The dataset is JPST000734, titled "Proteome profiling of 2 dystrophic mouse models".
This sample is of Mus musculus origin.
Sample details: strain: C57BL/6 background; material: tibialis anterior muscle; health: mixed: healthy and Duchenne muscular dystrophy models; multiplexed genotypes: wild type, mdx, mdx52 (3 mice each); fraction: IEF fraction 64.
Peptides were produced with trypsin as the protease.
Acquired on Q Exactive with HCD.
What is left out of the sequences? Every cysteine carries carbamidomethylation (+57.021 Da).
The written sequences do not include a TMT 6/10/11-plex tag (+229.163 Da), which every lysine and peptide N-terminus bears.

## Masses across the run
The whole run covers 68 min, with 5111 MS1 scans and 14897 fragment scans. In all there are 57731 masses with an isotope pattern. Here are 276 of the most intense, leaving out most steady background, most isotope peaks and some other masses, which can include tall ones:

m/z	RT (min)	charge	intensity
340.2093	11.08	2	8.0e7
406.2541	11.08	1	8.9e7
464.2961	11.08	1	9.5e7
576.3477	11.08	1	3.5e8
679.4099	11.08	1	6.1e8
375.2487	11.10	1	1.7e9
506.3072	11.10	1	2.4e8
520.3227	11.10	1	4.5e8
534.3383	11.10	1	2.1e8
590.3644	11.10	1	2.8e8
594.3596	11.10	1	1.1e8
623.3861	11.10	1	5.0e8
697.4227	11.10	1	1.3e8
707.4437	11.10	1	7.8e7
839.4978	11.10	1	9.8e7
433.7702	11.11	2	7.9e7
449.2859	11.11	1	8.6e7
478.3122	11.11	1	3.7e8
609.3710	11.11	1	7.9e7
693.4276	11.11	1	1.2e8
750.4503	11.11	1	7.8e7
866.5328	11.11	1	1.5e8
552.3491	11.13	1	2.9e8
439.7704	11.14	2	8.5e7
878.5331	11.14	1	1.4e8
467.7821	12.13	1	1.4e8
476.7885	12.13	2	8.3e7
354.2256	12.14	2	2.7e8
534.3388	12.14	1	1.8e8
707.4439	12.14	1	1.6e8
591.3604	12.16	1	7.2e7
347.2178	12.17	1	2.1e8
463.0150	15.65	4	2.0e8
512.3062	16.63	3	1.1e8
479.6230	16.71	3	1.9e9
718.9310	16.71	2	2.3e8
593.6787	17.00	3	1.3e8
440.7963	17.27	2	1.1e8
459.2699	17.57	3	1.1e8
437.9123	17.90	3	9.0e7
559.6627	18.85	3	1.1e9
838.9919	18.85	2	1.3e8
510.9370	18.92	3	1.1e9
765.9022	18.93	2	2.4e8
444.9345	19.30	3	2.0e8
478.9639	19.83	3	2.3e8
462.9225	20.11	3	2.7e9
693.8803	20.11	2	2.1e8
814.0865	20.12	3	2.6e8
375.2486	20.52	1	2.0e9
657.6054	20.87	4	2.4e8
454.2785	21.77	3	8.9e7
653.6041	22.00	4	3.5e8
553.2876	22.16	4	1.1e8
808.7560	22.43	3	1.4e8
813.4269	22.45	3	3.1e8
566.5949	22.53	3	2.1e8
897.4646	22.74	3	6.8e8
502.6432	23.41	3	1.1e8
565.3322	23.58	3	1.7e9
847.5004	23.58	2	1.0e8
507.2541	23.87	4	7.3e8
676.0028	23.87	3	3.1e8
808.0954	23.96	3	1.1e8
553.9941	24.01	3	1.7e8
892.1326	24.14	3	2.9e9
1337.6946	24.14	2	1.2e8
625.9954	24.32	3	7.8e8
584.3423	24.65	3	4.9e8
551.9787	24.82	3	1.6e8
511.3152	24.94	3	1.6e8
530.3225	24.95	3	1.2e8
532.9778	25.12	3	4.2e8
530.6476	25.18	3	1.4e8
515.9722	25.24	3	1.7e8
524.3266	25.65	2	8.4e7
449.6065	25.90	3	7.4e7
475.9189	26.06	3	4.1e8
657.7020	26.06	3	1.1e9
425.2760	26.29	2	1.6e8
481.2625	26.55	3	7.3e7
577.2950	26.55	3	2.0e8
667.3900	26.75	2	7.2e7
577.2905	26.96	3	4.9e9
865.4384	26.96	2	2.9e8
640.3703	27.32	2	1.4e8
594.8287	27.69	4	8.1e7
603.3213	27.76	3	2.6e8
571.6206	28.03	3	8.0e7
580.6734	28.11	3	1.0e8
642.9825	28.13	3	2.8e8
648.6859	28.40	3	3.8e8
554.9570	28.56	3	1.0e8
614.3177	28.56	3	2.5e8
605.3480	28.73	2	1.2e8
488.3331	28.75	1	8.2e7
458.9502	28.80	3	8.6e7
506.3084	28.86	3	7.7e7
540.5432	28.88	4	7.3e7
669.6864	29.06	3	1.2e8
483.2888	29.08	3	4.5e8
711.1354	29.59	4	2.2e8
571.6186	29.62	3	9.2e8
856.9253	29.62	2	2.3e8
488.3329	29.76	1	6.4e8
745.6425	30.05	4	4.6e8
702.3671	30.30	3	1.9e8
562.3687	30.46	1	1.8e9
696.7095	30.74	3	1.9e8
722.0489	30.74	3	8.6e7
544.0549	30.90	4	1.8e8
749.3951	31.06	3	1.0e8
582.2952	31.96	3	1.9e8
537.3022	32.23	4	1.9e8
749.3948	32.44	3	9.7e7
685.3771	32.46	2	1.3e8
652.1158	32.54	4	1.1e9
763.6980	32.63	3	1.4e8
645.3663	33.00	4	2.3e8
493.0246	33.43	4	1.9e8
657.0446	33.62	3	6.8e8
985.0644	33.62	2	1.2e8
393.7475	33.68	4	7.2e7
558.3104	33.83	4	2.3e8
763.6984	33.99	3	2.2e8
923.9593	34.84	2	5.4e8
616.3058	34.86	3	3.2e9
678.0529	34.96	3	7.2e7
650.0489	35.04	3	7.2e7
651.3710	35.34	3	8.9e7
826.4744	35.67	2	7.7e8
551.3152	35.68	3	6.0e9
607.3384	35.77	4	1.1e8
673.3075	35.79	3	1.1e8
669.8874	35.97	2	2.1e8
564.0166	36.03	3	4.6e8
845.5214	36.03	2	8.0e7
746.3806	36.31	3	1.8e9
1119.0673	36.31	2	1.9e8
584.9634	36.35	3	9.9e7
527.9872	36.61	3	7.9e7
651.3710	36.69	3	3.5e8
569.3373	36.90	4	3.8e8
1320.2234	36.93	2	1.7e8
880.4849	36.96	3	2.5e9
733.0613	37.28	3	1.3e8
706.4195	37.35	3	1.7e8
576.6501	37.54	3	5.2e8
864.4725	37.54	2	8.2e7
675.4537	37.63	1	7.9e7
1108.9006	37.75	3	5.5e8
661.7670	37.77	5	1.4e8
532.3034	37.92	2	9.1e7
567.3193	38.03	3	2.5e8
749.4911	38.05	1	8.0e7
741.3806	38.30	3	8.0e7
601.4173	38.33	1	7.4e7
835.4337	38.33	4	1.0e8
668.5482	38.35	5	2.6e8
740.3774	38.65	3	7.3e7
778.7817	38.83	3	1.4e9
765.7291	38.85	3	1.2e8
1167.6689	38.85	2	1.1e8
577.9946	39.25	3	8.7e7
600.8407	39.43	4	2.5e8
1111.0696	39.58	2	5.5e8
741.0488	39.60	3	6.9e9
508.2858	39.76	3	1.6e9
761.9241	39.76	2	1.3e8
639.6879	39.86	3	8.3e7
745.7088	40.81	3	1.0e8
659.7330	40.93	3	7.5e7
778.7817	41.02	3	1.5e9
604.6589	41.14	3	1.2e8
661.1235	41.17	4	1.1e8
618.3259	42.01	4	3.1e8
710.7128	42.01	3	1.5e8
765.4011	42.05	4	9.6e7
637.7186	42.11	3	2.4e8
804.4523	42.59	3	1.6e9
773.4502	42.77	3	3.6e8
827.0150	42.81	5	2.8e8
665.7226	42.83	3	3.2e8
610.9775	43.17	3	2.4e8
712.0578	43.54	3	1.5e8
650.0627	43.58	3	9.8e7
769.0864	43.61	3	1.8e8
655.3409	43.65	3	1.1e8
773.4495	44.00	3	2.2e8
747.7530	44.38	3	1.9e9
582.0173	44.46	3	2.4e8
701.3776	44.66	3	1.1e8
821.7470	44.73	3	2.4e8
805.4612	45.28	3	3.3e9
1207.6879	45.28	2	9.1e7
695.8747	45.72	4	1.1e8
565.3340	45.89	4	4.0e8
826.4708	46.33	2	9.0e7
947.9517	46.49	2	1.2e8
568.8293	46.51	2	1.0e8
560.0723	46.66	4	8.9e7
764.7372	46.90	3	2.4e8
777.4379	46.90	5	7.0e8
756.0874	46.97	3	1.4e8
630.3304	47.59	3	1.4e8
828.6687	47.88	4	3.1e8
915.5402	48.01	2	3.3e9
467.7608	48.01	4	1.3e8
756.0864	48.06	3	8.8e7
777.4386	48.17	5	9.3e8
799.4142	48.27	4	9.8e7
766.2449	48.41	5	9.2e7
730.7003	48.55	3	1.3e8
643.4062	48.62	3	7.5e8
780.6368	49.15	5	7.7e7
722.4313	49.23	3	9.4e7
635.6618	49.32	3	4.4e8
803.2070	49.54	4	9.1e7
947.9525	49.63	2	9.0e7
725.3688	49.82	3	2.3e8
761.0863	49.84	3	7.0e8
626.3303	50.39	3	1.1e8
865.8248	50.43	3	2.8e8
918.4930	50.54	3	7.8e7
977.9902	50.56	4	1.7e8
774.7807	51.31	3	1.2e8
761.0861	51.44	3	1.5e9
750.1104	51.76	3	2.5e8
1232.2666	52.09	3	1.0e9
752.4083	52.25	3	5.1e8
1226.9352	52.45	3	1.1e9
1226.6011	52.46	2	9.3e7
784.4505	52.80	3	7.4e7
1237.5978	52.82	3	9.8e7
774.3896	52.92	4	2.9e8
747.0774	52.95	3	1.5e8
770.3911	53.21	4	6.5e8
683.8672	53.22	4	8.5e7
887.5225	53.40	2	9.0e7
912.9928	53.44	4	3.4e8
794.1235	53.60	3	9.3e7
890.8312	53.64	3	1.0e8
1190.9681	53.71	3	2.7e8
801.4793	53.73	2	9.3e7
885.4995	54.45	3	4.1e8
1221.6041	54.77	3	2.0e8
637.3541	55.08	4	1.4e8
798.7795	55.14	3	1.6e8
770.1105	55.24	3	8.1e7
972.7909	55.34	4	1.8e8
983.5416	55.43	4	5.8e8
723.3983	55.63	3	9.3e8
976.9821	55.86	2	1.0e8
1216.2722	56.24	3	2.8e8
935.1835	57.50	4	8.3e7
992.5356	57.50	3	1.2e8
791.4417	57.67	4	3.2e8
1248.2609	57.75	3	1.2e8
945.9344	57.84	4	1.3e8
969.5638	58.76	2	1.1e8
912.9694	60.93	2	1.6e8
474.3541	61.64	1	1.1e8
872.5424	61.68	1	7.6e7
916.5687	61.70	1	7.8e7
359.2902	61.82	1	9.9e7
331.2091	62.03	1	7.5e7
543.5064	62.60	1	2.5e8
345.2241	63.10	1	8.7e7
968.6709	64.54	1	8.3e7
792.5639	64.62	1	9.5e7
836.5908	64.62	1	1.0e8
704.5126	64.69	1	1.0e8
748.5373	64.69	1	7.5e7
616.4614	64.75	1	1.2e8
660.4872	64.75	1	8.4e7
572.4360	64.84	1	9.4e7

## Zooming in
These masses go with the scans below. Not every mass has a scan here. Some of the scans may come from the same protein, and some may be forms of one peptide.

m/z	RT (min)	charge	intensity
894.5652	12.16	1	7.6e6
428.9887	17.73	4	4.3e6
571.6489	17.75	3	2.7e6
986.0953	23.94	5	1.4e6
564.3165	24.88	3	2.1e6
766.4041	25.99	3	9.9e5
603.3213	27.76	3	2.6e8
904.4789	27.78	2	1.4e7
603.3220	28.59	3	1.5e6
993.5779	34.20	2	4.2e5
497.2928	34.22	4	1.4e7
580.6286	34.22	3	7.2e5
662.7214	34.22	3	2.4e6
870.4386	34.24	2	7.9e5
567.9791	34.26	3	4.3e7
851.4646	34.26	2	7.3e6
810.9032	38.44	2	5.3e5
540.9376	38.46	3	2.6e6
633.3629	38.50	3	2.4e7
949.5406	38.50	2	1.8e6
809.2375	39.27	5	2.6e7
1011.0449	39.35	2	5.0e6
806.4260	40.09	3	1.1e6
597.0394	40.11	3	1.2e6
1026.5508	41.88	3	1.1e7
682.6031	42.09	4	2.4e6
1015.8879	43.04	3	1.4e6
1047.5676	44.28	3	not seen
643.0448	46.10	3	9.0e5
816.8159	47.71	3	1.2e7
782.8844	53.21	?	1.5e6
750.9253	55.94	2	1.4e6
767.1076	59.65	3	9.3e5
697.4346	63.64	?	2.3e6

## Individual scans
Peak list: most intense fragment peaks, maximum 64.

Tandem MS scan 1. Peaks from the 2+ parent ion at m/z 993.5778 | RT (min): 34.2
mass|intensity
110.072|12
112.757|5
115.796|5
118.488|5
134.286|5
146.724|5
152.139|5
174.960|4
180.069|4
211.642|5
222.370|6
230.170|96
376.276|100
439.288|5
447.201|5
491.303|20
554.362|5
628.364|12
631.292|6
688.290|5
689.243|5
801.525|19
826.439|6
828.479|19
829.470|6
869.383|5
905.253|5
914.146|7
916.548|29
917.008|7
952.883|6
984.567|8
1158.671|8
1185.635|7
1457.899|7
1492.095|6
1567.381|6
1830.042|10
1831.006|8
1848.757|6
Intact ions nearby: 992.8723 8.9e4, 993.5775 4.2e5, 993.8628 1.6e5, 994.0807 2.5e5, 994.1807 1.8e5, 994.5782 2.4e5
Likeliest peptide: VKDDIESLHDK [high, 99%]
Source protein: Cytoplasmic dynein 1 heavy chain 1 (Dync1h1, Q9JHU4)
Peak assignments: 376.276 = y1, 230.170 = cleaved tag, 916.548 = b4, 491.303 = y2, 801.525 = b3, 828.479 = y5, 110.072 = H immonium, 628.364 = y3, 1158.671 = b6, 984.567 = p-H2O²⁺, 1185.635 = y8, 829.470 = y10²⁺

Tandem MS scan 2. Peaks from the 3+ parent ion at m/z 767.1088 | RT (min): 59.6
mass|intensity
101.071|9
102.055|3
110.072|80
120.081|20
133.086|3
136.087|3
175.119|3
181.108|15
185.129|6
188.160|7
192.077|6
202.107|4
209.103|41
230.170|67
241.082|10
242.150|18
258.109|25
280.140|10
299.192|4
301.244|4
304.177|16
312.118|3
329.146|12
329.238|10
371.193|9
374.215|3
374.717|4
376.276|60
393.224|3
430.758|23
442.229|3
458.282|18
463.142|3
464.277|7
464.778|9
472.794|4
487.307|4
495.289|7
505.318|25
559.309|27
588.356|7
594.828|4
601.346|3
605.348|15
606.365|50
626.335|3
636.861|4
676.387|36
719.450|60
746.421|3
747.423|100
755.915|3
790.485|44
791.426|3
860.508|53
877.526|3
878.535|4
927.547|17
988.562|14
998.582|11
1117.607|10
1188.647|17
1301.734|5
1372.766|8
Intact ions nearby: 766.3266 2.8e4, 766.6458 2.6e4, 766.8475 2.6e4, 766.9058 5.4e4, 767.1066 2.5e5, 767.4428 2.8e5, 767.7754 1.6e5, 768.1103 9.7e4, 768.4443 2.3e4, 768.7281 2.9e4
Likeliest peptide: VEFAALQEALAHALTEK [high, 99%]
Source protein: Nuclear mitotic apparatus protein 1 (Numa1, E9Q7G0)
Peak assignments: 747.423 = b5, 110.072 = H immonium, 230.170 = cleaved tag, 376.276 = y1, 719.450 = y4, 860.508 = b6, 606.365 = y3, 790.485 = y5, 209.103 = internal-AH, 676.387 = b4, 258.109 = internal-QE, 505.318 = y2, 120.081 = F immonium, 242.150 = internal-LQ, 458.282 = b2, 927.547 = y6, 1188.647 = b9, 605.348 = b3, 181.108 = internal-AH-CO, 988.562 = b7, 329.146 = internal-QEA, 998.582 = y7, 280.140 = internal-AHA, 1117.607 = b8, 329.238 = b1, 101.071 = Q immonium, 371.193 = internal-LQE, 1372.766 = b11, 464.277 = y6²⁺, 588.356 = y3-H2O, 185.129 = internal-AL, 1301.734 = b10, 301.244 = a1, 487.307 = y2-H2O, 393.224 = internal-ALAH, 102.055 = E immonium, 442.229 = internal-ALQE

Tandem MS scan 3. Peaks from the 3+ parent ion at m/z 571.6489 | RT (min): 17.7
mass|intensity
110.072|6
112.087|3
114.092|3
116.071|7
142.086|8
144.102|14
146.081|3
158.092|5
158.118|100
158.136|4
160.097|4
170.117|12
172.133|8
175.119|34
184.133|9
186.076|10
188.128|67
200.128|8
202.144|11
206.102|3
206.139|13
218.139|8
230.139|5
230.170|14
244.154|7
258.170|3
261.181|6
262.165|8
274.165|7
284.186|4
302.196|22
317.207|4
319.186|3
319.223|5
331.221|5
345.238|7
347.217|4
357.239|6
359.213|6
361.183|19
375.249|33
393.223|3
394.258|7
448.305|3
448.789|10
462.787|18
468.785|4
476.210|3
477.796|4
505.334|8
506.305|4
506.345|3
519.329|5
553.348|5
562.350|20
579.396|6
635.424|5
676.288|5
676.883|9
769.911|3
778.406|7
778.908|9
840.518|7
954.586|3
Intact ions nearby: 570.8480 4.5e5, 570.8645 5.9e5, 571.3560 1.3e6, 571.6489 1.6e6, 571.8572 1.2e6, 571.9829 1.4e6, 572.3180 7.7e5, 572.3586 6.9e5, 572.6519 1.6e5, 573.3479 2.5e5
Likeliest peptide: EAKHIAEDADR [high, 99%]
Source protein: Tropomyosin alpha-1 chain (Tpm1, P58771)
Peak assignments: 175.119 = y1, 361.183 = y3, 462.787 = b4²⁺, 230.170 = cleaved tag, 676.883 = b8²⁺, 394.258 = b3²⁺, 359.213 = b1, 110.072 = H immonium, 158.092 = y1-NH3, 519.329 = b5²⁺, 331.221 = a1, 676.288 = y6, 476.210 = y4, 769.911 = b10²⁺, 112.087 = R-NH3 immonium

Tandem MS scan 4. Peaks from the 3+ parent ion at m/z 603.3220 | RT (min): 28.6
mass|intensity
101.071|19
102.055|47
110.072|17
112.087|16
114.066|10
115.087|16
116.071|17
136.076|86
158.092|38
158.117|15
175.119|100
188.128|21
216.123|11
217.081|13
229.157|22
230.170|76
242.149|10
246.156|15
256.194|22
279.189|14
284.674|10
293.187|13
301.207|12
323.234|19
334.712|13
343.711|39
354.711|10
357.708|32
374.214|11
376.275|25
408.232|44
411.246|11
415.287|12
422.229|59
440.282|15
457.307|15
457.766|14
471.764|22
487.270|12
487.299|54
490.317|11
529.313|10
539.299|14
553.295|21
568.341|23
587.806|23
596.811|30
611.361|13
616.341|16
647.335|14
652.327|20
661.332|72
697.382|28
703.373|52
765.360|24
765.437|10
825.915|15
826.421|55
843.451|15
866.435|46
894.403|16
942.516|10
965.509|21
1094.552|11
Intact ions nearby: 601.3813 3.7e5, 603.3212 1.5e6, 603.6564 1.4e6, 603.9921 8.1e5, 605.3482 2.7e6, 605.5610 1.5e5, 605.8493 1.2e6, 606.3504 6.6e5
Likeliest peptide: ARQEEVYSELQAR [high, 99%]
Source protein: Plectin (Plec, Q9QXS1)
Peak assignments: 175.119 = y1, 136.076 = Y immonium, 230.170 = cleaved tag, 661.332 = b9²⁺, 422.229 = b5²⁺, 826.421 = b5-NH3, 487.299 = y4, 703.373 = y6, 102.055 = E immonium, 866.435 = y7, 158.092 = y1-NH3, 357.708 = b4²⁺, 596.811 = b8²⁺, 697.382 = b4-NH3, 568.341 = b3-NH3, 587.806 = b8-H2O²⁺, 471.764 = b6²⁺, 229.157 = b2²⁺, 553.295 = b7²⁺, 965.509 = y8, 652.327 = b9-H2O²⁺, 101.071 = Q immonium, 112.087 = R-NH3 immonium, 616.341 = y5, 440.282 = b2-NH3, 843.451 = b5, 457.307 = b2, 246.156 = y2, 293.187 = b3²⁺, 217.081 = internal-SE, 301.207 = b1, 374.214 = y3, 1094.552 = y9, 242.149 = internal-LQ, 284.674 = b3-NH3²⁺, 942.516 = b6

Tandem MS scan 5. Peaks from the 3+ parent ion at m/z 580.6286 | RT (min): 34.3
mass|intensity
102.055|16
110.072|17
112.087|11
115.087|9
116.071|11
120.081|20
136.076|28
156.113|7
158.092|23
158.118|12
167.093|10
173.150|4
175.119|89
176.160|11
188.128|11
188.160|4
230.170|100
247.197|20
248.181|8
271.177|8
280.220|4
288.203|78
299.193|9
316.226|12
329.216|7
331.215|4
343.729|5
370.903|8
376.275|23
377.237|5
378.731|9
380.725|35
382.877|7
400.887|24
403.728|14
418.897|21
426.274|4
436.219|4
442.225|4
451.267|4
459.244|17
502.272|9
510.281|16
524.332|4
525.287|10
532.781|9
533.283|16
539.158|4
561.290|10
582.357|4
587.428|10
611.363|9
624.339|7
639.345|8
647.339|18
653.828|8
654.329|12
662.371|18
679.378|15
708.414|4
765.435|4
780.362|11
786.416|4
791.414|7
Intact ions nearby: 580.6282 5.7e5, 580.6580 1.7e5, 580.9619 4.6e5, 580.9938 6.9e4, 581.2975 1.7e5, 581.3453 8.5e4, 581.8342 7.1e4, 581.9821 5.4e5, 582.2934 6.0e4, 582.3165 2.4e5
Likeliest peptide: KYEFGESDLR with a calcium ion in place of two protons (+37.947 Da); the site is not settled [fairly high, 90%]
Source protein: Cytoplasmic dynein 1 heavy chain 1 (Dync1h1, Q9JHU4)
Peak assignments: 230.170 = cleaved tag, 175.119 = y1, 288.203 = y2, 136.076 = Y immonium, 158.092 = y1-NH3, 120.081 = F immonium, 459.244 = b3²⁺, 102.055 = E immonium, 112.087 = R-NH3 immonium, 587.428 = b1, 561.290 = b5²⁺, 532.781 = b4²⁺, 271.177 = y2-NH3

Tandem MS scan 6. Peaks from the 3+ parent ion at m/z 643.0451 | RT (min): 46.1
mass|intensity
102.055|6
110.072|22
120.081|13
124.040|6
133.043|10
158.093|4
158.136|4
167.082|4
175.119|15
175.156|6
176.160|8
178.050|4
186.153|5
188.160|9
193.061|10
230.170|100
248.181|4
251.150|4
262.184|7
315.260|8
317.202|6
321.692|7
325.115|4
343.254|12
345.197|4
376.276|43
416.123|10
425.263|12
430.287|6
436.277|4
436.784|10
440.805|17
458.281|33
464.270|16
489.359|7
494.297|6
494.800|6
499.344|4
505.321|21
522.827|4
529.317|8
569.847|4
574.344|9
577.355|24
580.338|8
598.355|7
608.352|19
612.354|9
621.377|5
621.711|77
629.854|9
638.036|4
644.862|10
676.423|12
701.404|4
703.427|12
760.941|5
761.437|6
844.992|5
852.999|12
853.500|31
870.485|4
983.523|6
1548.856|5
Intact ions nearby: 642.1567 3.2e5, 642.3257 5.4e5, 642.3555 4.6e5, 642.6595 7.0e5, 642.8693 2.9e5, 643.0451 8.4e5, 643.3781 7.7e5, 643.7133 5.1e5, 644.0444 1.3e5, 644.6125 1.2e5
Likeliest peptide: LDAM(ox)LEEFKK [high, 99%]
Source protein: Metal transporter CNNM2 (Cnnm2, Q3TWN3) (or a close relative)
Peak assignments: 230.170 = cleaved tag, 621.711 = p-CH4SO³⁺, 376.276 = y1, 458.281 = b2, 505.321 = y4²⁺, 440.805 = y3²⁺, 120.081 = F immonium, 343.254 = b1, 612.354 = b4-CH4SO, 315.260 = a1, 529.317 = b3, 430.287 = a2, 983.523 = b7-CH4SO, 102.055 = E immonium, 569.847 = y5²⁺

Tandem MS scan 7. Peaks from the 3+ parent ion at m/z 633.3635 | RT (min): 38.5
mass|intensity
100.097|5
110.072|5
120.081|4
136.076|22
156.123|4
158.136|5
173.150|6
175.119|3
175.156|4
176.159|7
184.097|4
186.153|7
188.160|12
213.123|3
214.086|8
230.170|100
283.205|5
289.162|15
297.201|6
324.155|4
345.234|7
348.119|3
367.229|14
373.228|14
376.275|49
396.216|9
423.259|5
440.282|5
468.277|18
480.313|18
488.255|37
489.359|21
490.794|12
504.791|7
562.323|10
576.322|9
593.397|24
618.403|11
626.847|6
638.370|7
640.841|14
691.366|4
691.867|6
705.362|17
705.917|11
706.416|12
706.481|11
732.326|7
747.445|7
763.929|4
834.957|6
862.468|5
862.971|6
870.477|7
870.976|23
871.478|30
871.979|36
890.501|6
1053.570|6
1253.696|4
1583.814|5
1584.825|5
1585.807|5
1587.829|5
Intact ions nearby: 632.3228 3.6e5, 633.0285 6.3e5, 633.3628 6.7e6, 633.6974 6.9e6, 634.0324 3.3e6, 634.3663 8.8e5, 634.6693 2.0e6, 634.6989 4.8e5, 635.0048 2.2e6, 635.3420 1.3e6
Likeliest peptide: E(me)DKYE(me)EEIK [fairly high, 90%]
Source protein: Tropomyosin alpha-1 chain (Tpm1, P58771) (or a close relative)
Peak assignments: 230.170 = cleaved tag, 376.275 = y1, 488.255 = b2, 136.076 = Y immonium, 489.359 = y2, 705.362 = b7²⁺, 640.841 = b6²⁺, 373.228 = b1, 706.416 = y7²⁺ iso1, 705.917 = y7²⁺, 618.403 = y3, 576.322 = b5²⁺, 504.791 = b4²⁺, 747.445 = y4, 345.234 = a1, 890.501 = y5, 1053.570 = y6, 423.259 = b3²⁺

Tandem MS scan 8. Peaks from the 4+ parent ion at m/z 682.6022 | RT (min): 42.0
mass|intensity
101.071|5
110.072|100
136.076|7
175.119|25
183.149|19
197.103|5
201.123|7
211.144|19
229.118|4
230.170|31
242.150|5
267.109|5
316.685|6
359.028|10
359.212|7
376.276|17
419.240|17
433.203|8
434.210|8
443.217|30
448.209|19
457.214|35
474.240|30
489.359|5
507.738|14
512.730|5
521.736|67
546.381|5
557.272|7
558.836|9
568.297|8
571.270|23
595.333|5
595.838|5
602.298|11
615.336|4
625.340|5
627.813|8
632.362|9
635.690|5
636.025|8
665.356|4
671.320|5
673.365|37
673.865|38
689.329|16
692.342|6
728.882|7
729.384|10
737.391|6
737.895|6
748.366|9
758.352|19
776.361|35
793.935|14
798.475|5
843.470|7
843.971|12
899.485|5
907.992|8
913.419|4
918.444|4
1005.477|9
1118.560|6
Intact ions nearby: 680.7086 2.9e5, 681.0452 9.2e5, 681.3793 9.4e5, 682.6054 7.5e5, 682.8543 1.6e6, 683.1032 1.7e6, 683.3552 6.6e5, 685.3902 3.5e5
Likeliest peptide: EDQSSHEVLQPLLSSSEGRPFR [high, 99%]
Source protein: HECT domain E3 ubiquitin protein ligase 4 (Hectd4, E9Q2E4)
Peak assignments: 110.072 = H immonium, 521.736 = b7²⁺, 673.865 = y12²⁺ iso1, 673.365 = y12²⁺, 457.214 = b6²⁺, 776.361 = b5, 230.170 = cleaved tag, 474.240 = b2, 175.119 = y1, 571.270 = b8²⁺, 758.352 = b5-H2O, 211.144 = internal-PL, 183.149 = internal-PL-CO, 448.209 = b6-H2O²⁺, 419.240 = y3, 689.329 = b4, 793.935 = y14²⁺, 843.971 = y15²⁺ iso1, 602.298 = b3, 729.384 = y13-NH3²⁺ iso1, 632.362 = y5, 748.366 = a5, 1005.477 = y9-NH3, 907.992 = y16²⁺, 627.813 = b9²⁺, 568.297 = y10²⁺, 728.882 = y13-NH3²⁺, 843.470 = y15²⁺, 359.212 = b1, 201.123 = internal-LS, 737.895 = y13²⁺ iso1, 316.685 = y5²⁺, 1118.560 = y10-NH3, 737.391 = y13²⁺, 671.320 = b4-H2O, 242.150 = internal-LQ, 267.109 = internal-HE, 512.730 = b7-H2O²⁺, 101.071 = Q immonium, 899.485 = y16-NH3²⁺, 615.336 = y5-NH3, 918.444 = y8-NH3, 913.419 = b6, 229.118 = internal-EV

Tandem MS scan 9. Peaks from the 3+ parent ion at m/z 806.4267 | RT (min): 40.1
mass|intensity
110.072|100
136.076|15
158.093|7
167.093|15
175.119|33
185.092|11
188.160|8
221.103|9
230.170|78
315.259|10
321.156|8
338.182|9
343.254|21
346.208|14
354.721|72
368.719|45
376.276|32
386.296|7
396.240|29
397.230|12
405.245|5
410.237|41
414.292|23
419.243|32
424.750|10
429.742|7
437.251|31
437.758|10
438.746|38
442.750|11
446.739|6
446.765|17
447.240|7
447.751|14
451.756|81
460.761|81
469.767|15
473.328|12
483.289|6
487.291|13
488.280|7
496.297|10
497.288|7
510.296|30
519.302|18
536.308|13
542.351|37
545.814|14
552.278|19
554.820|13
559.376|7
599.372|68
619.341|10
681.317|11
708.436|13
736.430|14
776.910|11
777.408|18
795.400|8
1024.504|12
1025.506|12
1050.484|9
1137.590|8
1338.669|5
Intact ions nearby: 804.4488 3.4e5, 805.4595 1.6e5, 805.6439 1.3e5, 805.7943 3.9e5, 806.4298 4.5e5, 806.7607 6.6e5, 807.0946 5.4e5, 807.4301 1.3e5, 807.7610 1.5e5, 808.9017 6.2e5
Likeliest peptide: LAQGHTTVAELTQ(deam)REDVYR [fairly high, 90%]
Source protein: Plectin (Plec, Q9QXS1)
Peak assignments: 110.072 = H immonium, 460.761 = b7-H2O²⁺, 230.170 = cleaved tag, 599.372 = b4, 368.719 = b5²⁺, 410.237 = b6-H2O²⁺, 542.351 = b3, 175.119 = y1, 419.243 = b6²⁺, 437.251 = y3, 510.296 = b8-H2O²⁺, 414.292 = b2, 343.254 = b1, 552.278 = y4, 519.302 = b8²⁺, 136.076 = Y immonium, 469.767 = b7²⁺, 736.430 = b5, 545.814 = b9-H2O²⁺, 554.820 = b9²⁺, 708.436 = a5, 681.317 = y5, 619.341 = b10²⁺, 315.259 = a1, 1050.484 = y8-NH3, 338.182 = y2, 321.156 = y2-NH3, 386.296 = a2, 158.093 = y1-NH3

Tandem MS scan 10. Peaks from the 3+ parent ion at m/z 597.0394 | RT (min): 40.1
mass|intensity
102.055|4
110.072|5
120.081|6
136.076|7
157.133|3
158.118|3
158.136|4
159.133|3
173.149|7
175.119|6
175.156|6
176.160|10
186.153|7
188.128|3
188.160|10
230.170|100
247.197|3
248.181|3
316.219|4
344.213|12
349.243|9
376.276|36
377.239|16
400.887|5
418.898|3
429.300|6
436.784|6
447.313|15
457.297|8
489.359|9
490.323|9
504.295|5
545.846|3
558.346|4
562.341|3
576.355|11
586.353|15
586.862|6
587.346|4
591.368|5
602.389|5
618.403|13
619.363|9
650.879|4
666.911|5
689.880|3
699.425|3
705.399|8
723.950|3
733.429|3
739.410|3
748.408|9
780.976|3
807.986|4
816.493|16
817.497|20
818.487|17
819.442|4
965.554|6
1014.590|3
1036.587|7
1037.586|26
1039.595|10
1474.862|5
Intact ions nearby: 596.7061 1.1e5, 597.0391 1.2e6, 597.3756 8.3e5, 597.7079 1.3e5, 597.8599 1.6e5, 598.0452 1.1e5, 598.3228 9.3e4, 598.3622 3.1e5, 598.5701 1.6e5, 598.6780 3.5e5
Likeliest peptide: NIEIKDELK [high, 99%]
Source protein: UPF0461 protein C5orf24 homolog (Q80X32)
Peak assignments: 230.170 = cleaved tag, 376.276 = y1, 586.353 = b6²⁺, 618.403 = y3, 344.213 = b1, 489.359 = y2, 457.297 = b2, 429.300 = a2, 591.368 = p-NH3³⁺, 602.389 = y6²⁺, 666.911 = y7²⁺, 316.219 = a1, 102.055 = E immonium, 558.346 = a3, 650.879 = b7²⁺, 733.429 = y4, 699.425 = b4, 545.846 = y5²⁺

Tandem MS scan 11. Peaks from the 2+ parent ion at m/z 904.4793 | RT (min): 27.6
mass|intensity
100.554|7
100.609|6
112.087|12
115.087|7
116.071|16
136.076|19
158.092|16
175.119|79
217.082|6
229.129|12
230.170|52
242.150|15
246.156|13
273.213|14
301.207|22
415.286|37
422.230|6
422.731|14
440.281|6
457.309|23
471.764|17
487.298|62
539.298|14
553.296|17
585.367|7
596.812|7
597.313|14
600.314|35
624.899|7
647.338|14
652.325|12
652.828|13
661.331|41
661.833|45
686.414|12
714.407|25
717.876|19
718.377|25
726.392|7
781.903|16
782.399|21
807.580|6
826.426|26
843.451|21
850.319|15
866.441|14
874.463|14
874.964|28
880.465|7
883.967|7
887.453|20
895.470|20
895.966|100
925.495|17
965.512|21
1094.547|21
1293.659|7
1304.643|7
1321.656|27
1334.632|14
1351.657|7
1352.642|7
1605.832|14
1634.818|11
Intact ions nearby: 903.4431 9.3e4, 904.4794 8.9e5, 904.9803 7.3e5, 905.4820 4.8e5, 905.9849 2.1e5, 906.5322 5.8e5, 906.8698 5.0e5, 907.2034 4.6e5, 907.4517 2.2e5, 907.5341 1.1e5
The same neutral mass as scan 4, at another charge. The peaks in common include that scan's b8²⁺, b9²⁺, y1, y2, y4, y7, y8 and y9.
Likeliest peptide: ARQEEVYSELQAR [high, 99%]
Source protein: Plectin (Plec, Q9QXS1)
Peak assignments: 895.966 = p-NH3²⁺, 175.119 = y1, 487.298 = y4, 230.170 = cleaved tag, 661.833 = b9²⁺ iso1, 661.331 = b9²⁺, 1321.656 = b9, 826.426 = b5-NH3, 714.407 = b4, 718.377 = b10²⁺ iso1, 457.309 = b2, 301.207 = b1, 782.399 = b11²⁺ iso1, 843.451 = b5, 965.512 = y8, 1094.547 = y9, 895.470 = p-H2O²⁺, 717.876 = b10²⁺, 136.076 = Y immonium, 925.495 = b6-NH3, 553.296 = b7²⁺, 471.764 = b6²⁺, 781.903 = b11²⁺, 158.092 = y1-NH3, 242.150 = internal-LQ, 866.441 = y7, 1334.632 = y11-NH3, 273.213 = a1, 652.828 = b9-H2O²⁺ iso1, 246.156 = y2, 652.325 = b9-H2O²⁺, 229.129 = y2-NH3, 112.087 = R-NH3 immonium, 686.414 = a4, 596.812 = b8²⁺, 1351.657 = y11, 585.367 = b3, 1304.643 = b9-NH3, 1293.659 = a9, 440.281 = b2-NH3, 217.082 = internal-SE

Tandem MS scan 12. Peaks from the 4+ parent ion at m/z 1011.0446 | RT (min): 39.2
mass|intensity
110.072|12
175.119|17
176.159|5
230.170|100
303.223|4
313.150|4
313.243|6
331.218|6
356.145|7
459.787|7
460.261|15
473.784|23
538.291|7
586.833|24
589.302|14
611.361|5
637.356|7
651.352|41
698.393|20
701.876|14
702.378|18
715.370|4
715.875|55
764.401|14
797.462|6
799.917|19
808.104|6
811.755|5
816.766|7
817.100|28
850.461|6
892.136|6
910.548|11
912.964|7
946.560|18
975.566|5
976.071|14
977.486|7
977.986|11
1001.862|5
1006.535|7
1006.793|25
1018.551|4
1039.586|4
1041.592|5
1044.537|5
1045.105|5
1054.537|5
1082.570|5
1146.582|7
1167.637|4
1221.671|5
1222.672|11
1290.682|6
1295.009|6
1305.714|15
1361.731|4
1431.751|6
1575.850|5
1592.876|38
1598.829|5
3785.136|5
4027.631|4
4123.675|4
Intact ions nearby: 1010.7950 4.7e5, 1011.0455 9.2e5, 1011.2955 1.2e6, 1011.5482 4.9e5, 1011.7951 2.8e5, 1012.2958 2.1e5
Likeliest peptide: TEEKPEEEPAPEEHKPQSLQELVSHTVVR selected as M+1 [high, 99%]
Source protein: Ryanodine receptor 1 (Ryr1, E9PZQ0)
Peak assignments: 230.170 = cleaved tag, 715.875 = b8²⁺, 651.352 = b7²⁺, 1592.876 = y14, 817.100 = b15³⁺ iso1, 1006.793 = p-NH3⁴⁺ iso1, 586.833 = b6²⁺, 473.784 = b4²⁺, 698.393 = y6, 799.917 = b10²⁺, 946.560 = b4, 175.119 = y1, 1305.714 = y21²⁺, 460.261 = b2, 764.401 = b9²⁺, 976.071 = y15²⁺ iso1, 589.302 = b3, 110.072 = H immonium, 977.986 = b13²⁺ iso1, 910.548 = y8, 977.486 = b13²⁺, 816.766 = b15³⁺, 912.964 = b12²⁺, 356.145 = internal-PEE, 1006.535 = p-NH3⁴⁺, 797.462 = y7, 331.218 = b1, 850.461 = internal-PEEHK, 975.566 = y15²⁺, 1575.850 = y14-NH3, 1221.671 = y19²⁺, 611.361 = y5, 1598.829 = b10, 1361.731 = y22-NH3²⁺, 1039.586 = y9, 1167.637 = y10, 303.223 = a1, 313.150 = internal-PQS

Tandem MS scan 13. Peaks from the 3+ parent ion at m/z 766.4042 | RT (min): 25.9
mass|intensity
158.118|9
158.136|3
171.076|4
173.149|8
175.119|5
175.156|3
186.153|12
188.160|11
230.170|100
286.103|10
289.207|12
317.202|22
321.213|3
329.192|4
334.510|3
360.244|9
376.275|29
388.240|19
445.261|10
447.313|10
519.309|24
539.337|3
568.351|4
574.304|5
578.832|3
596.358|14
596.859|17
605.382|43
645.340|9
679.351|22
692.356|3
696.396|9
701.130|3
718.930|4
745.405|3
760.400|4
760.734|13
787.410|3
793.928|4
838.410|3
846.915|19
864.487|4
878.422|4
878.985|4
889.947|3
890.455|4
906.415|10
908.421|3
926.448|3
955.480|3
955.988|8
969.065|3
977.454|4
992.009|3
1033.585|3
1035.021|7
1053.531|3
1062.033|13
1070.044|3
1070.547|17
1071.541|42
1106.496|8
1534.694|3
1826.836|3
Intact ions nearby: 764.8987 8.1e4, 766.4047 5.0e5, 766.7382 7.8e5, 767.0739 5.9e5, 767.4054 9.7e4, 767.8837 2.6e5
Likeliest peptide: SAGGW(diox)GEAEGGKDGTAK [fairly high, 85%]
Source protein: Ryanodine receptor 1 (Ryr1, E9PZQ0)
Peak assignments: 230.170 = cleaved tag, 605.382 = y4, 376.275 = y1, 317.202 = b1, 388.240 = b2, 846.915 = b13²⁺, 596.859 = y8²⁺ iso1, 596.358 = y8²⁺, 760.734 = p-NH3³⁺, 289.207 = a1, 447.313 = y2, 445.261 = b3, 906.415 = b7, 696.396 = y10²⁺, 360.244 = a2, 1106.496 = b9, 890.455 = y13-NH3²⁺ iso1, 977.454 = b8, 760.400 = p-H2O³⁺, 878.422 = a7, 889.947 = y13-NH3²⁺, 955.480 = y15²⁺, 539.337 = y6²⁺

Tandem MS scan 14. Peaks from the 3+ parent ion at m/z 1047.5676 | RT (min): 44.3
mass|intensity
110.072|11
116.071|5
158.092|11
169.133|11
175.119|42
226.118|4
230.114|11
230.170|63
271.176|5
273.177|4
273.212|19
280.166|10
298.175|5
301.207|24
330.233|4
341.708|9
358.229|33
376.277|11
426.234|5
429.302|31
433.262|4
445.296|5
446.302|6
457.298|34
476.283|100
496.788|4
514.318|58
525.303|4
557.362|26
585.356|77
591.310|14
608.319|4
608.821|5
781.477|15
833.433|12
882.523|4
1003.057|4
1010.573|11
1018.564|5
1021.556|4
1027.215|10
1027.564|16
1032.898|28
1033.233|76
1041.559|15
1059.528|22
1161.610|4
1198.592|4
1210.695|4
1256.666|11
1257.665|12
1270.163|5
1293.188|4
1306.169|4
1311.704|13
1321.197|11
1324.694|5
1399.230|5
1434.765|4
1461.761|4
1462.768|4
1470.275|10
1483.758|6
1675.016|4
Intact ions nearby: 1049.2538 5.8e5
Likeliest peptide: AGVGAPVTQVTLQSTQ(deam)RRPELEDSTLR selected as M+1 [low, 50%]; else AGVGAPVTQVTLQ(deam)STQRRPELEDSTLR selected as M+1 [very low, 30%]; else AGVGAPVTQVTLQSTQRRPELEDSTLR selected as M+2 [very low, 5%]
Deamidation and a 13C precursor both add about 1 Da.
Source protein: Plectin (Plec, Q9QXS1)
Peak assignments, assuming the first: 476.283 = y4, 585.356 = b5, 230.170 = cleaved tag, 514.318 = b4, 175.119 = y1, 457.298 = b3, 358.229 = b2, 429.302 = a3, 557.362 = a5, 301.207 = b1, 1059.528 = y9, 273.212 = a1, 1041.559 = p-NH3³⁺, 781.477 = b7, 591.310 = y5, 833.433 = y7, 158.092 = y1-NH3, 230.114 = internal-TQ, 1010.573 = b9, 280.166 = internal-PVT-H2O, 1483.758 = y12-NH3, 298.175 = internal-PVT, 426.234 = internal-PVTQ, 271.176 = y2-NH3, 608.821 = y10²⁺ iso1, 1210.695 = b11, 330.233 = a2, 882.523 = b8, 525.303 = internal-PVTQV, 608.319 = y10²⁺, 226.118 = internal-GAP

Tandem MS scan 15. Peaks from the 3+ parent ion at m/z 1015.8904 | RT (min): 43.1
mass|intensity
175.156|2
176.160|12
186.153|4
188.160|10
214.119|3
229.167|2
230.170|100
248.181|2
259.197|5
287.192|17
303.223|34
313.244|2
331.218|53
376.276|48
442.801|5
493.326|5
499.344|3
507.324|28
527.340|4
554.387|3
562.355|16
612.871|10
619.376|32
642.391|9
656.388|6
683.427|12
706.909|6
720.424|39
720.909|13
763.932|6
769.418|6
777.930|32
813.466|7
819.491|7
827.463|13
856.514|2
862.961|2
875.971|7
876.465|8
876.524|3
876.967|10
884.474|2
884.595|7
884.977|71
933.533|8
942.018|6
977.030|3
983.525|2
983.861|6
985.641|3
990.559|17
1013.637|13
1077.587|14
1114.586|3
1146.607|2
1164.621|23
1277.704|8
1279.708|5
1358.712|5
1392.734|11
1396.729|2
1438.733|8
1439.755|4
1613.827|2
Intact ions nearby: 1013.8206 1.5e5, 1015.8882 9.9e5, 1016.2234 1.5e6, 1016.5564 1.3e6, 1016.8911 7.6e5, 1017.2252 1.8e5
Likeliest peptide: TPVKEPNSENVDISSGGGVTGWK [high, 99%]
Source protein: Ras-related protein Rab-10 (Rab10, P61027)
Peak assignments: 230.170 = cleaved tag, 884.977 = b12²⁺, 331.218 = b1, 376.276 = y1, 720.424 = y4, 303.223 = a1, 777.930 = b10²⁺, 619.376 = y3, 507.324 = b5²⁺, 1164.621 = y10, 990.559 = y8, 562.355 = y2, 1077.587 = y9, 1013.637 = b5, 720.909 = b9²⁺, 827.463 = b11²⁺, 683.427 = internal-PVKE, 1392.734 = y12, 612.871 = b7²⁺, 876.967 = b12-NH3²⁺ iso1, 933.533 = y7, 876.465 = b12-NH3²⁺, 1277.704 = y11, 819.491 = y5, 884.595 = b4, 875.971 = b12-H2O²⁺, 656.388 = b8²⁺, 769.418 = b10-NH3²⁺, 442.801 = b4²⁺, 527.340 = b3, 985.641 = a5, 499.344 = a3, 554.387 = internal-PVK, 214.119 = internal-NV, 1146.607 = y10-H2O

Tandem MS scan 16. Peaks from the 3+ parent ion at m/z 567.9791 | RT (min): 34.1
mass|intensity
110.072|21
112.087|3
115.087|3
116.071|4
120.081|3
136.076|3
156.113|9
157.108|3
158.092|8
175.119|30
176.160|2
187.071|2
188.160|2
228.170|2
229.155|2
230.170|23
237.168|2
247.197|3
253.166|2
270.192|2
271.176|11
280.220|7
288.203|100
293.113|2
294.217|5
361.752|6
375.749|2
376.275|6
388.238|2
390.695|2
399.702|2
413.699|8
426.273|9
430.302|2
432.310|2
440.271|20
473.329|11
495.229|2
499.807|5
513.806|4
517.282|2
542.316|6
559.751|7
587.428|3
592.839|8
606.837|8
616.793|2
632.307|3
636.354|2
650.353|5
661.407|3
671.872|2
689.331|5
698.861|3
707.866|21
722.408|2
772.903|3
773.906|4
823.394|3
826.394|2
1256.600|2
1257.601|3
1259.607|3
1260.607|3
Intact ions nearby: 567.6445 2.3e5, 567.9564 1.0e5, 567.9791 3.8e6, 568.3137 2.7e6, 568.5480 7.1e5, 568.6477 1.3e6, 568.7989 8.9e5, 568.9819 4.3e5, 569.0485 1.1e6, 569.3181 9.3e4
Compared with scan 5, this peptide measures about 37.95 Da lighter. Recurring here: scan 5's b1, y1 and y2. Shifted by that mass, divided by the ion's charge: scan 5's b3²⁺ to 440.271, b4²⁺ to 513.806, b5²⁺ to 542.316.
Likeliest peptide: KYEFGESDLR [high, 99%]
Source protein: Cytoplasmic dynein 1 heavy chain 1 (Dync1h1, Q9JHU4)
Peak assignments: 288.203 = y2, 175.119 = y1, 230.170 = cleaved tag, 707.866 = b8²⁺, 440.271 = b3²⁺, 271.176 = y2-NH3, 606.837 = b6²⁺, 158.092 = y1-NH3, 542.316 = b5²⁺, 294.217 = b1²⁺, 650.353 = b7²⁺, 513.806 = b4²⁺, 120.081 = F immonium, 823.394 = y7, 136.076 = Y immonium, 157.108 = y1-H2O, 698.861 = b8-H2O²⁺, 112.087 = R-NH3 immonium, 587.428 = b1, 270.192 = y2-H2O, 187.071 = internal-GE, 375.749 = b2²⁺, 293.113 = internal-YE

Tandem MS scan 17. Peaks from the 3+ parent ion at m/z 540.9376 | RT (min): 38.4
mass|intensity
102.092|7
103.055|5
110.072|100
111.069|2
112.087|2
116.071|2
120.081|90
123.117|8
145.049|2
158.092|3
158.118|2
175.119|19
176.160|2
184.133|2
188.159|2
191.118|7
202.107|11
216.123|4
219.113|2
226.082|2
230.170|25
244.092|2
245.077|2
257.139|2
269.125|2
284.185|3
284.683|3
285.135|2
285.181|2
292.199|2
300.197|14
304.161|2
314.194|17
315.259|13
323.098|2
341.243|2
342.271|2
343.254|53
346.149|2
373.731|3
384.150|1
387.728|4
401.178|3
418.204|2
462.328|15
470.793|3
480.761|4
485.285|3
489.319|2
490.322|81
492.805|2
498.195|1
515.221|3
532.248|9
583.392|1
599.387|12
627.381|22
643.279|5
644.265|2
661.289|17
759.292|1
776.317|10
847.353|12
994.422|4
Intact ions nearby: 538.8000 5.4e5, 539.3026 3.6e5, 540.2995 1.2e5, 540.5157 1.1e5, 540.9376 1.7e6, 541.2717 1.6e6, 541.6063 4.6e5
Likeliest peptide: LFHFADENNER [high, 99%]
Source protein: Translocating chain-associated membrane protein 2 (Tram2, Q924Z5)
Peak assignments: 110.072 = H immonium, 120.081 = F immonium, 490.322 = b2, 343.254 = b1, 230.170 = cleaved tag, 627.381 = b3, 175.119 = y1, 314.194 = b3²⁺, 661.289 = y5, 462.328 = a2, 315.259 = a1, 847.353 = y7, 599.387 = a3, 776.317 = y6, 532.248 = y4, 191.118 = internal-FA-CO, 643.279 = y5-H2O, 994.422 = y8, 387.728 = b4²⁺, 480.761 = b6²⁺, 158.092 = y1-NH3, 401.178 = y3-NH3, 515.221 = y4-NH3, 257.139 = internal-FH-CO, 219.113 = internal-FA, 285.135 = internal-FH, 112.087 = R-NH3 immonium, 244.092 = internal-EN, 418.204 = y3, 226.082 = internal-EN-H2O, 304.161 = y2, 644.265 = y5-NH3, 245.077 = internal-DE, 759.292 = y6-NH3

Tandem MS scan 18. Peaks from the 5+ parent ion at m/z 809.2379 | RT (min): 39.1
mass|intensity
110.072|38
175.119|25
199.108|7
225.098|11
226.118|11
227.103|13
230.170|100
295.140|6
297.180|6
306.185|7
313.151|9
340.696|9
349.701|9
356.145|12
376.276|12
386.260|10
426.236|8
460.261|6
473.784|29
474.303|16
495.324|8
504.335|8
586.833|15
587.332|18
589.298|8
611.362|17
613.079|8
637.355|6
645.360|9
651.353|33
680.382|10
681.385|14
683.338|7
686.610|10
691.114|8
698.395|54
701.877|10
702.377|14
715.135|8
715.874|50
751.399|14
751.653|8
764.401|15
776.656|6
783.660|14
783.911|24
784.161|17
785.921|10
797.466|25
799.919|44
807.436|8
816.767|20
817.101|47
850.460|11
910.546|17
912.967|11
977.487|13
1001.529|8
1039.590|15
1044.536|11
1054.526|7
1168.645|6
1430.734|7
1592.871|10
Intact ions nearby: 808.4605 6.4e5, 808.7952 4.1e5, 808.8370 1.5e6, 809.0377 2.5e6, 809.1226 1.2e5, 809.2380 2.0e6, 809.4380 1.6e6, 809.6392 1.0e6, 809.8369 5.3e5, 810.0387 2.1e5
Likeliest peptide: TEEKPEEEPAPEEHKPQSLQELVSHTVVR selected as M+2 [high, 99%]
Source protein: Ryanodine receptor 1 (Ryr1, E9PZQ0)
Peak assignments: 230.170 = cleaved tag, 698.395 = y6, 715.874 = b8²⁺, 817.101 = b15³⁺ iso1, 799.919 = b10²⁺, 110.072 = H immonium, 651.353 = b7²⁺, 473.784 = b4²⁺, 797.466 = y7, 175.119 = y1, 816.767 = b15³⁺, 587.332 = b6²⁺ iso1, 910.546 = y8, 611.362 = y5, 474.303 = y4, 1039.590 = y9, 586.833 = b6²⁺, 764.401 = b9²⁺, 681.385 = y6-H2O iso1, 977.487 = b13²⁺, 227.103 = internal-PE, 356.145 = internal-PEE, 226.118 = internal-PQ, 850.460 = internal-PEEHK, 912.967 = b12²⁺, 225.098 = internal-SH, 680.382 = y6-H2O, 1592.871 = y14, 313.151 = internal-PQS, 349.701 = y6²⁺, 340.696 = y6-H2O²⁺, 589.298 = b3, 426.236 = internal-PQSL, 495.324 = internal-HK, 683.338 = internal-PQSLQE, 199.108 = internal-PE-CO, 1430.734 = b8, 306.185 = y5²⁺, 297.180 = y5-H2O²⁺, 295.140 = internal-PQS-H2O, 460.261 = b2

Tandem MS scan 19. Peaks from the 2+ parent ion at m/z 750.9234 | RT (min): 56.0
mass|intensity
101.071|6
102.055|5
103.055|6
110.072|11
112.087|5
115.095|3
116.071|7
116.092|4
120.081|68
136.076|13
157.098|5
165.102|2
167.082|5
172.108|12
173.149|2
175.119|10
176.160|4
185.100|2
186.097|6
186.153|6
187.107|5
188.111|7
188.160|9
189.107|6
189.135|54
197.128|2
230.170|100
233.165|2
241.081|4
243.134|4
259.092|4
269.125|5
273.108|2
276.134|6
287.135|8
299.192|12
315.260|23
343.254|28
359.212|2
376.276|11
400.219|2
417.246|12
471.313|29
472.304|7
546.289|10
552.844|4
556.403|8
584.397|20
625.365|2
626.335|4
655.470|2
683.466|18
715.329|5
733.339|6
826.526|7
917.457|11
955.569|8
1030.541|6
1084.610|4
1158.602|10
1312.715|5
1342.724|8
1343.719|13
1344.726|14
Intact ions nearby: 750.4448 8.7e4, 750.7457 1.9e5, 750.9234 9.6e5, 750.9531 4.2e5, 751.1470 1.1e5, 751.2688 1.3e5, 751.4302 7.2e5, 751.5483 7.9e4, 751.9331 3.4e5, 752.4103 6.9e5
Likeliest peptide: IQLVE(me)EELDR(me) [fairly high, 85%]
Source protein: Tropomyosin alpha-1 chain (Tpm1, P58771) (or a close relative)
Peak assignments: 230.170 = cleaved tag, 189.135 = y1, 471.313 = b2, 343.254 = b1, 315.260 = a1, 584.397 = b3, 683.466 = b4, 417.246 = y3, 172.108 = y1-NH3, 917.457 = y7, 546.289 = y4, 1158.602 = y9, 955.569 = b6, 556.403 = a3, 287.135 = y2-NH3, 826.526 = b5, 1030.541 = y8, 101.071 = Q immonium, 102.055 = E immonium, 1312.715 = b9, 1084.610 = b7, 400.219 = y3-NH3, 655.470 = a4

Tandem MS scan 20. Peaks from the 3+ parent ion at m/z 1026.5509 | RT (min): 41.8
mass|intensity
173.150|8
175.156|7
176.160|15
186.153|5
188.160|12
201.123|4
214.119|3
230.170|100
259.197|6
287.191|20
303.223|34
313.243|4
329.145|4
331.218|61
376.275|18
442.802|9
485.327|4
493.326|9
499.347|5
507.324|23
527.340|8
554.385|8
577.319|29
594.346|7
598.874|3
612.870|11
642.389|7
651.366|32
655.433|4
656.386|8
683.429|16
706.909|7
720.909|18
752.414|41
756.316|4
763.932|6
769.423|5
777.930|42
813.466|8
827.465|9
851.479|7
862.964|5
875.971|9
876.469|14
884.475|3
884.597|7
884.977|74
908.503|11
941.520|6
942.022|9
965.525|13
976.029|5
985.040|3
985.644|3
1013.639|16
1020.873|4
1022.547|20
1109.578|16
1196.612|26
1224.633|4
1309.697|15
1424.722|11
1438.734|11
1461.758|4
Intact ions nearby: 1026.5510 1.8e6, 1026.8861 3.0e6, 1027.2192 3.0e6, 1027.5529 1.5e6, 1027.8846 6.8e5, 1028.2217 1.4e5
Compared with scan 15, this peptide measures about 31.98 Da heavier. Shared peaks include that scan's b5²⁺, b7²⁺, b8²⁺, b9²⁺, b10²⁺, b11²⁺, b12²⁺ and y1. Moved by the same mass: that scan's y2 to 594.346, y3 to 651.366, y4 to 752.414, y5 to 851.479, y7 to 965.525.
Likeliest peptide: TPVKEPNSENVDISSGGGVTGW(diox)K [fairly high, 90%]
Source protein: Ras-related protein Rab-10 (Rab10, P61027)
Peak assignments: 230.170 = cleaved tag, 884.977 = b12²⁺, 331.218 = b1, 777.930 = b10²⁺, 752.414 = y4, 303.223 = a1, 651.366 = y3, 577.319 = y2-NH3, 1196.612 = y10, 507.324 = b5²⁺, 1022.547 = y8, 720.909 = b9²⁺, 376.275 = y1, 683.429 = internal-PVKE, 1013.639 = b5, 1109.578 = y9, 1309.697 = y11, 876.469 = b12-NH3²⁺, 965.525 = y7, 612.870 = b7²⁺, 908.503 = y6, 1424.722 = y12, 827.465 = b11²⁺, 875.971 = b12-H2O²⁺, 442.802 = b4²⁺, 942.022 = b13²⁺ iso1, 656.386 = b8²⁺, 527.340 = b3, 554.385 = internal-PVK, 594.346 = y2, 884.597 = b4, 851.479 = y5, 941.520 = b13²⁺, 976.029 = b14-H2O²⁺, 769.423 = b10-NH3²⁺, 499.347 = a3, 201.123 = internal-IS, 1020.873 = p-NH3³⁺, 329.145 = internal-NVD, 985.040 = b14²⁺, 214.119 = internal-NV, 985.644 = a5

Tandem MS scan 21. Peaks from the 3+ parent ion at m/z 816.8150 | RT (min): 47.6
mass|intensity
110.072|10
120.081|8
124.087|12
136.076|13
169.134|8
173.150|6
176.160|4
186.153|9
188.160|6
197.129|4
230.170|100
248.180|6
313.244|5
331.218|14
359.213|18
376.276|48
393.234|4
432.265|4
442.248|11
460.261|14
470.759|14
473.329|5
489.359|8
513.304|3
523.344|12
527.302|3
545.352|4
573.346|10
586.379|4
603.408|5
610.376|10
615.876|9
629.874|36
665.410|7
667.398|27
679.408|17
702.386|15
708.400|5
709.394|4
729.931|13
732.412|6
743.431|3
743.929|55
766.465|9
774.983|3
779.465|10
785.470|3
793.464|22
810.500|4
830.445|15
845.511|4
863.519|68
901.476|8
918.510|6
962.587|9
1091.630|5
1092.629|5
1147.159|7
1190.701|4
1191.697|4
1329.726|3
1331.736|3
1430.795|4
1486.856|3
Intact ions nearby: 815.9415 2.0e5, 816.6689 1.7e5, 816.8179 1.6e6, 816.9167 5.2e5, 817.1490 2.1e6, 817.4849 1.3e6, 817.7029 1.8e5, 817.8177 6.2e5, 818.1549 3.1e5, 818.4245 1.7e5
Likeliest peptide: ETLEQAKVEVPVGSFK [high, 99%]
Source protein: Plectin (Plec, Q9QXS1)
Peak assignments: 230.170 = cleaved tag, 863.519 = y6, 743.929 = b9²⁺, 376.276 = y1, 629.874 = b7²⁺, 667.398 = y4, 793.464 = b10²⁺, 359.213 = b1, 679.408 = b8²⁺, 702.386 = b4, 830.445 = b5, 460.261 = b2, 331.218 = a1, 523.344 = y2, 442.248 = b2-H2O, 573.346 = b3, 610.376 = y3, 962.587 = y7, 766.465 = y5, 901.476 = b6, 169.134 = internal-VP-CO, 120.081 = F immonium, 1092.629 = y8 iso1, 1091.630 = y8, 432.265 = y6²⁺, 845.511 = y6-H2O, 1191.697 = y9 iso1, 586.379 = internal-KVE, 197.129 = internal-VP, 545.352 = a3, 1190.701 = y9, 1486.856 = b9

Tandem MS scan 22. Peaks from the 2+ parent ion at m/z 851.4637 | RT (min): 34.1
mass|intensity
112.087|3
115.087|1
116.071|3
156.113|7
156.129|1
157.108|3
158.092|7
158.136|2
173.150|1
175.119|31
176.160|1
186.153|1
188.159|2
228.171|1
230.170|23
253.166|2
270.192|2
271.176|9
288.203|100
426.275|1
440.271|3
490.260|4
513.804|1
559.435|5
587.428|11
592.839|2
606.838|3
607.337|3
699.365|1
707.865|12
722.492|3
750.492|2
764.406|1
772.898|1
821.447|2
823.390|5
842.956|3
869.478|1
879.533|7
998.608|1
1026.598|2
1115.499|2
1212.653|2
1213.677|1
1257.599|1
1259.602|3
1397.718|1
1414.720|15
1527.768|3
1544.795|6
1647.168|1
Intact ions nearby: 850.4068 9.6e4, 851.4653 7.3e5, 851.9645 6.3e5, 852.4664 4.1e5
Same neutral mass as scan 16, in a different charge state and at about the same time. Recurring here: that scan's b1, b6²⁺, b8²⁺, y1, y2 and y7.
Likeliest peptide: KYEFGESDLR [high, 99%]
Source protein: Cytoplasmic dynein 1 heavy chain 1 (Dync1h1, Q9JHU4)
Peak assignments: 288.203 = y2, 175.119 = y1, 230.170 = cleaved tag, 1414.720 = b8, 707.865 = b8²⁺, 587.428 = b1, 271.176 = y2-NH3, 158.092 = y1-NH3, 879.533 = b3, 559.435 = a1, 823.390 = y7, 490.260 = y4, 842.956 = p-NH3²⁺, 607.337 = b6²⁺ iso1, 112.087 = R-NH3 immonium, 722.492 = a2, 606.838 = b6²⁺, 157.108 = y1-H2O, 1115.499 = y9, 270.192 = y2-H2O, 1026.598 = b4, 1212.653 = b6, 750.492 = b2, 998.608 = a4, 764.406 = b9²⁺

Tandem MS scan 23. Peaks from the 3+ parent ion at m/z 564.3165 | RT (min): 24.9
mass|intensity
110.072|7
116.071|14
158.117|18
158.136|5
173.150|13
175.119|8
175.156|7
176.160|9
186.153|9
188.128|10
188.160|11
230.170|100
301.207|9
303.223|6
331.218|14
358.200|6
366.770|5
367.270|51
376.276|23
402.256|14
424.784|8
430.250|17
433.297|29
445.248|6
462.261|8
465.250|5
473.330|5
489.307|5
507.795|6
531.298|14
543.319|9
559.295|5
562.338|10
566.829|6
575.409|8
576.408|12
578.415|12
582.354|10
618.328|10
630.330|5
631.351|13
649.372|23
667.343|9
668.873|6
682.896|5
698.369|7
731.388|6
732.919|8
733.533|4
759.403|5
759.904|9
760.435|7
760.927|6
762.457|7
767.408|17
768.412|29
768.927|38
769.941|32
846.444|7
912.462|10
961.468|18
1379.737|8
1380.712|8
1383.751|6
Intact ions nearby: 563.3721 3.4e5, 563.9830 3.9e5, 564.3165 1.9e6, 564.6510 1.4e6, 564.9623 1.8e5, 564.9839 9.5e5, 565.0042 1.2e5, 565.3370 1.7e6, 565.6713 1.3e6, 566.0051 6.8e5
Likeliest peptide: AEERAE(me)LSEGK [fairly high, 90%]
Source protein: Tropomyosin alpha-1 chain (Tpm1, P58771)
Peak assignments: 230.170 = cleaved tag, 433.297 = y2, 649.372 = y4, 376.276 = y1, 430.250 = b2, 531.298 = a3, 402.256 = a2, 631.351 = y9²⁺, 562.338 = y3, 912.462 = b6-NH3, 301.207 = b1, 762.457 = y5, 698.369 = b4-NH3, 566.829 = y8²⁺, 358.200 = b4²⁺, 465.250 = b6²⁺, 559.295 = b3

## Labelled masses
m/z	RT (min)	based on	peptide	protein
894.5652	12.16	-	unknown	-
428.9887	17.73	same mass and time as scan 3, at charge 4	EAKHIAEDADR	Tpm1
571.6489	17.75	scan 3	EAKHIAEDADR	Tpm1
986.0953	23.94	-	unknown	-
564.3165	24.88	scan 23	AEERAE(me)LSEGK	Tpm1
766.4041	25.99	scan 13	SAGGW(diox)GEAEGGKDGTAK	Ryr1
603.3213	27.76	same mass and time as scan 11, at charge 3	ARQEEVYSELQAR	Plec
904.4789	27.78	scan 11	ARQEEVYSELQAR	Plec
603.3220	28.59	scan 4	ARQEEVYSELQAR	Plec
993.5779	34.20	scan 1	VKDDIESLHDK	Dync1h1
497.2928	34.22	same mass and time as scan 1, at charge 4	VKDDIESLHDK	Dync1h1
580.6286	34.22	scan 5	KYEFGESDLR + a calcium ion in place of two protons (+37.947 Da) (site open)	Dync1h1
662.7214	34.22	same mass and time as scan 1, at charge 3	VKDDIESLHDK	Dync1h1
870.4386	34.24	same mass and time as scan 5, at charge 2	KYEFGESDLR + a calcium ion in place of two protons (+37.947 Da) (site open)	Dync1h1
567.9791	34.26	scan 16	KYEFGESDLR	Dync1h1
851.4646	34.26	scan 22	KYEFGESDLR	Dync1h1
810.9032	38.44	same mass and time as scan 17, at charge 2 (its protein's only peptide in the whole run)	LFHFADENNER	Tram2 (rests on one peptide)
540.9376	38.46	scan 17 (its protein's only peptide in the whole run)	LFHFADENNER	Tram2 (rests on one peptide)
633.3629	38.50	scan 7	E(me)DKYE(me)EEIK	Tpm1 (or a close relative)
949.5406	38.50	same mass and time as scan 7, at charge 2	E(me)DKYE(me)EEIK	Tpm1 (or a close relative)
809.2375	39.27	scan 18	TEEKPEEEPAPEEHKPQSLQELVSHTVVR selected as M+2	Ryr1
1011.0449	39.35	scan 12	TEEKPEEEPAPEEHKPQSLQELVSHTVVR selected as M+1	Ryr1
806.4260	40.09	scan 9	LAQGHTTVAELTQ(deam)REDVYR	Plec
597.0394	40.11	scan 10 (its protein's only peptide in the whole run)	NIEIKDELK	UPF0461 protein C5orf24 homolog (Q80X32) (rests on one peptide)
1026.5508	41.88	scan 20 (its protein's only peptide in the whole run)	TPVKEPNSENVDISSGGGVTGW(diox)K	Rab10 (rests on one peptide)
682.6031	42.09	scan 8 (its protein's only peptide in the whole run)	EDQSSHEVLQPLLSSSEGRPFR	Hectd4 (rests on one peptide)
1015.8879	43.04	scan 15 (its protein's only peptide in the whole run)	TPVKEPNSENVDISSGGGVTGWK	Rab10 (rests on one peptide)
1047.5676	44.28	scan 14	AGVGAPVTQVTLQSTQ(deam)RRPELEDSTLR selected as M+1 (uncertain)	Plec
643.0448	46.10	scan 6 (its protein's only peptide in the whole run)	LDAM(ox)LEEFKK	Cnnm2 (or a close relative) (rests on one peptide)
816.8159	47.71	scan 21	ETLEQAKVEVPVGSFK	Plec
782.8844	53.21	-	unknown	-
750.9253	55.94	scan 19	IQLVE(me)EELDR(me)	Tpm1 (or a close relative)
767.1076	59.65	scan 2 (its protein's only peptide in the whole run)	VEFAALQEALAHALTEK	Numa1 (rests on one peptide)
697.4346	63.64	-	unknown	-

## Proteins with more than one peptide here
- Scans 1, 5, 16 and 22: 2 peptides of Cytoplasmic dynein 1 heavy chain 1 (Dync1h1, Q9JHU4). These scans cover residues 610-620 and 4202-4211 of its 4644 residues.
- Scans 3, 7, 19 and 23: 4 peptides of Tropomyosin alpha-1 chain (Tpm1, P58771). These scans cover residues 92-101, 150-160, 179-189 and 218-226 of its 284 residues. 2 of the peptides could also come from a close relative.
- Scans 4, 9, 11, 14 and 21: 4 peptides of Plectin (Plec, Q9QXS1). These scans cover residues 642-668, 2816-2834 and 3363-3391 of its 4691 residues.
- Scans 12, 13 and 18: 2 peptides of Ryanodine receptor 1 (Ryr1, E9PZQ0). These scans cover residues 1339-1355 and 2077-2105 of its 5035 residues.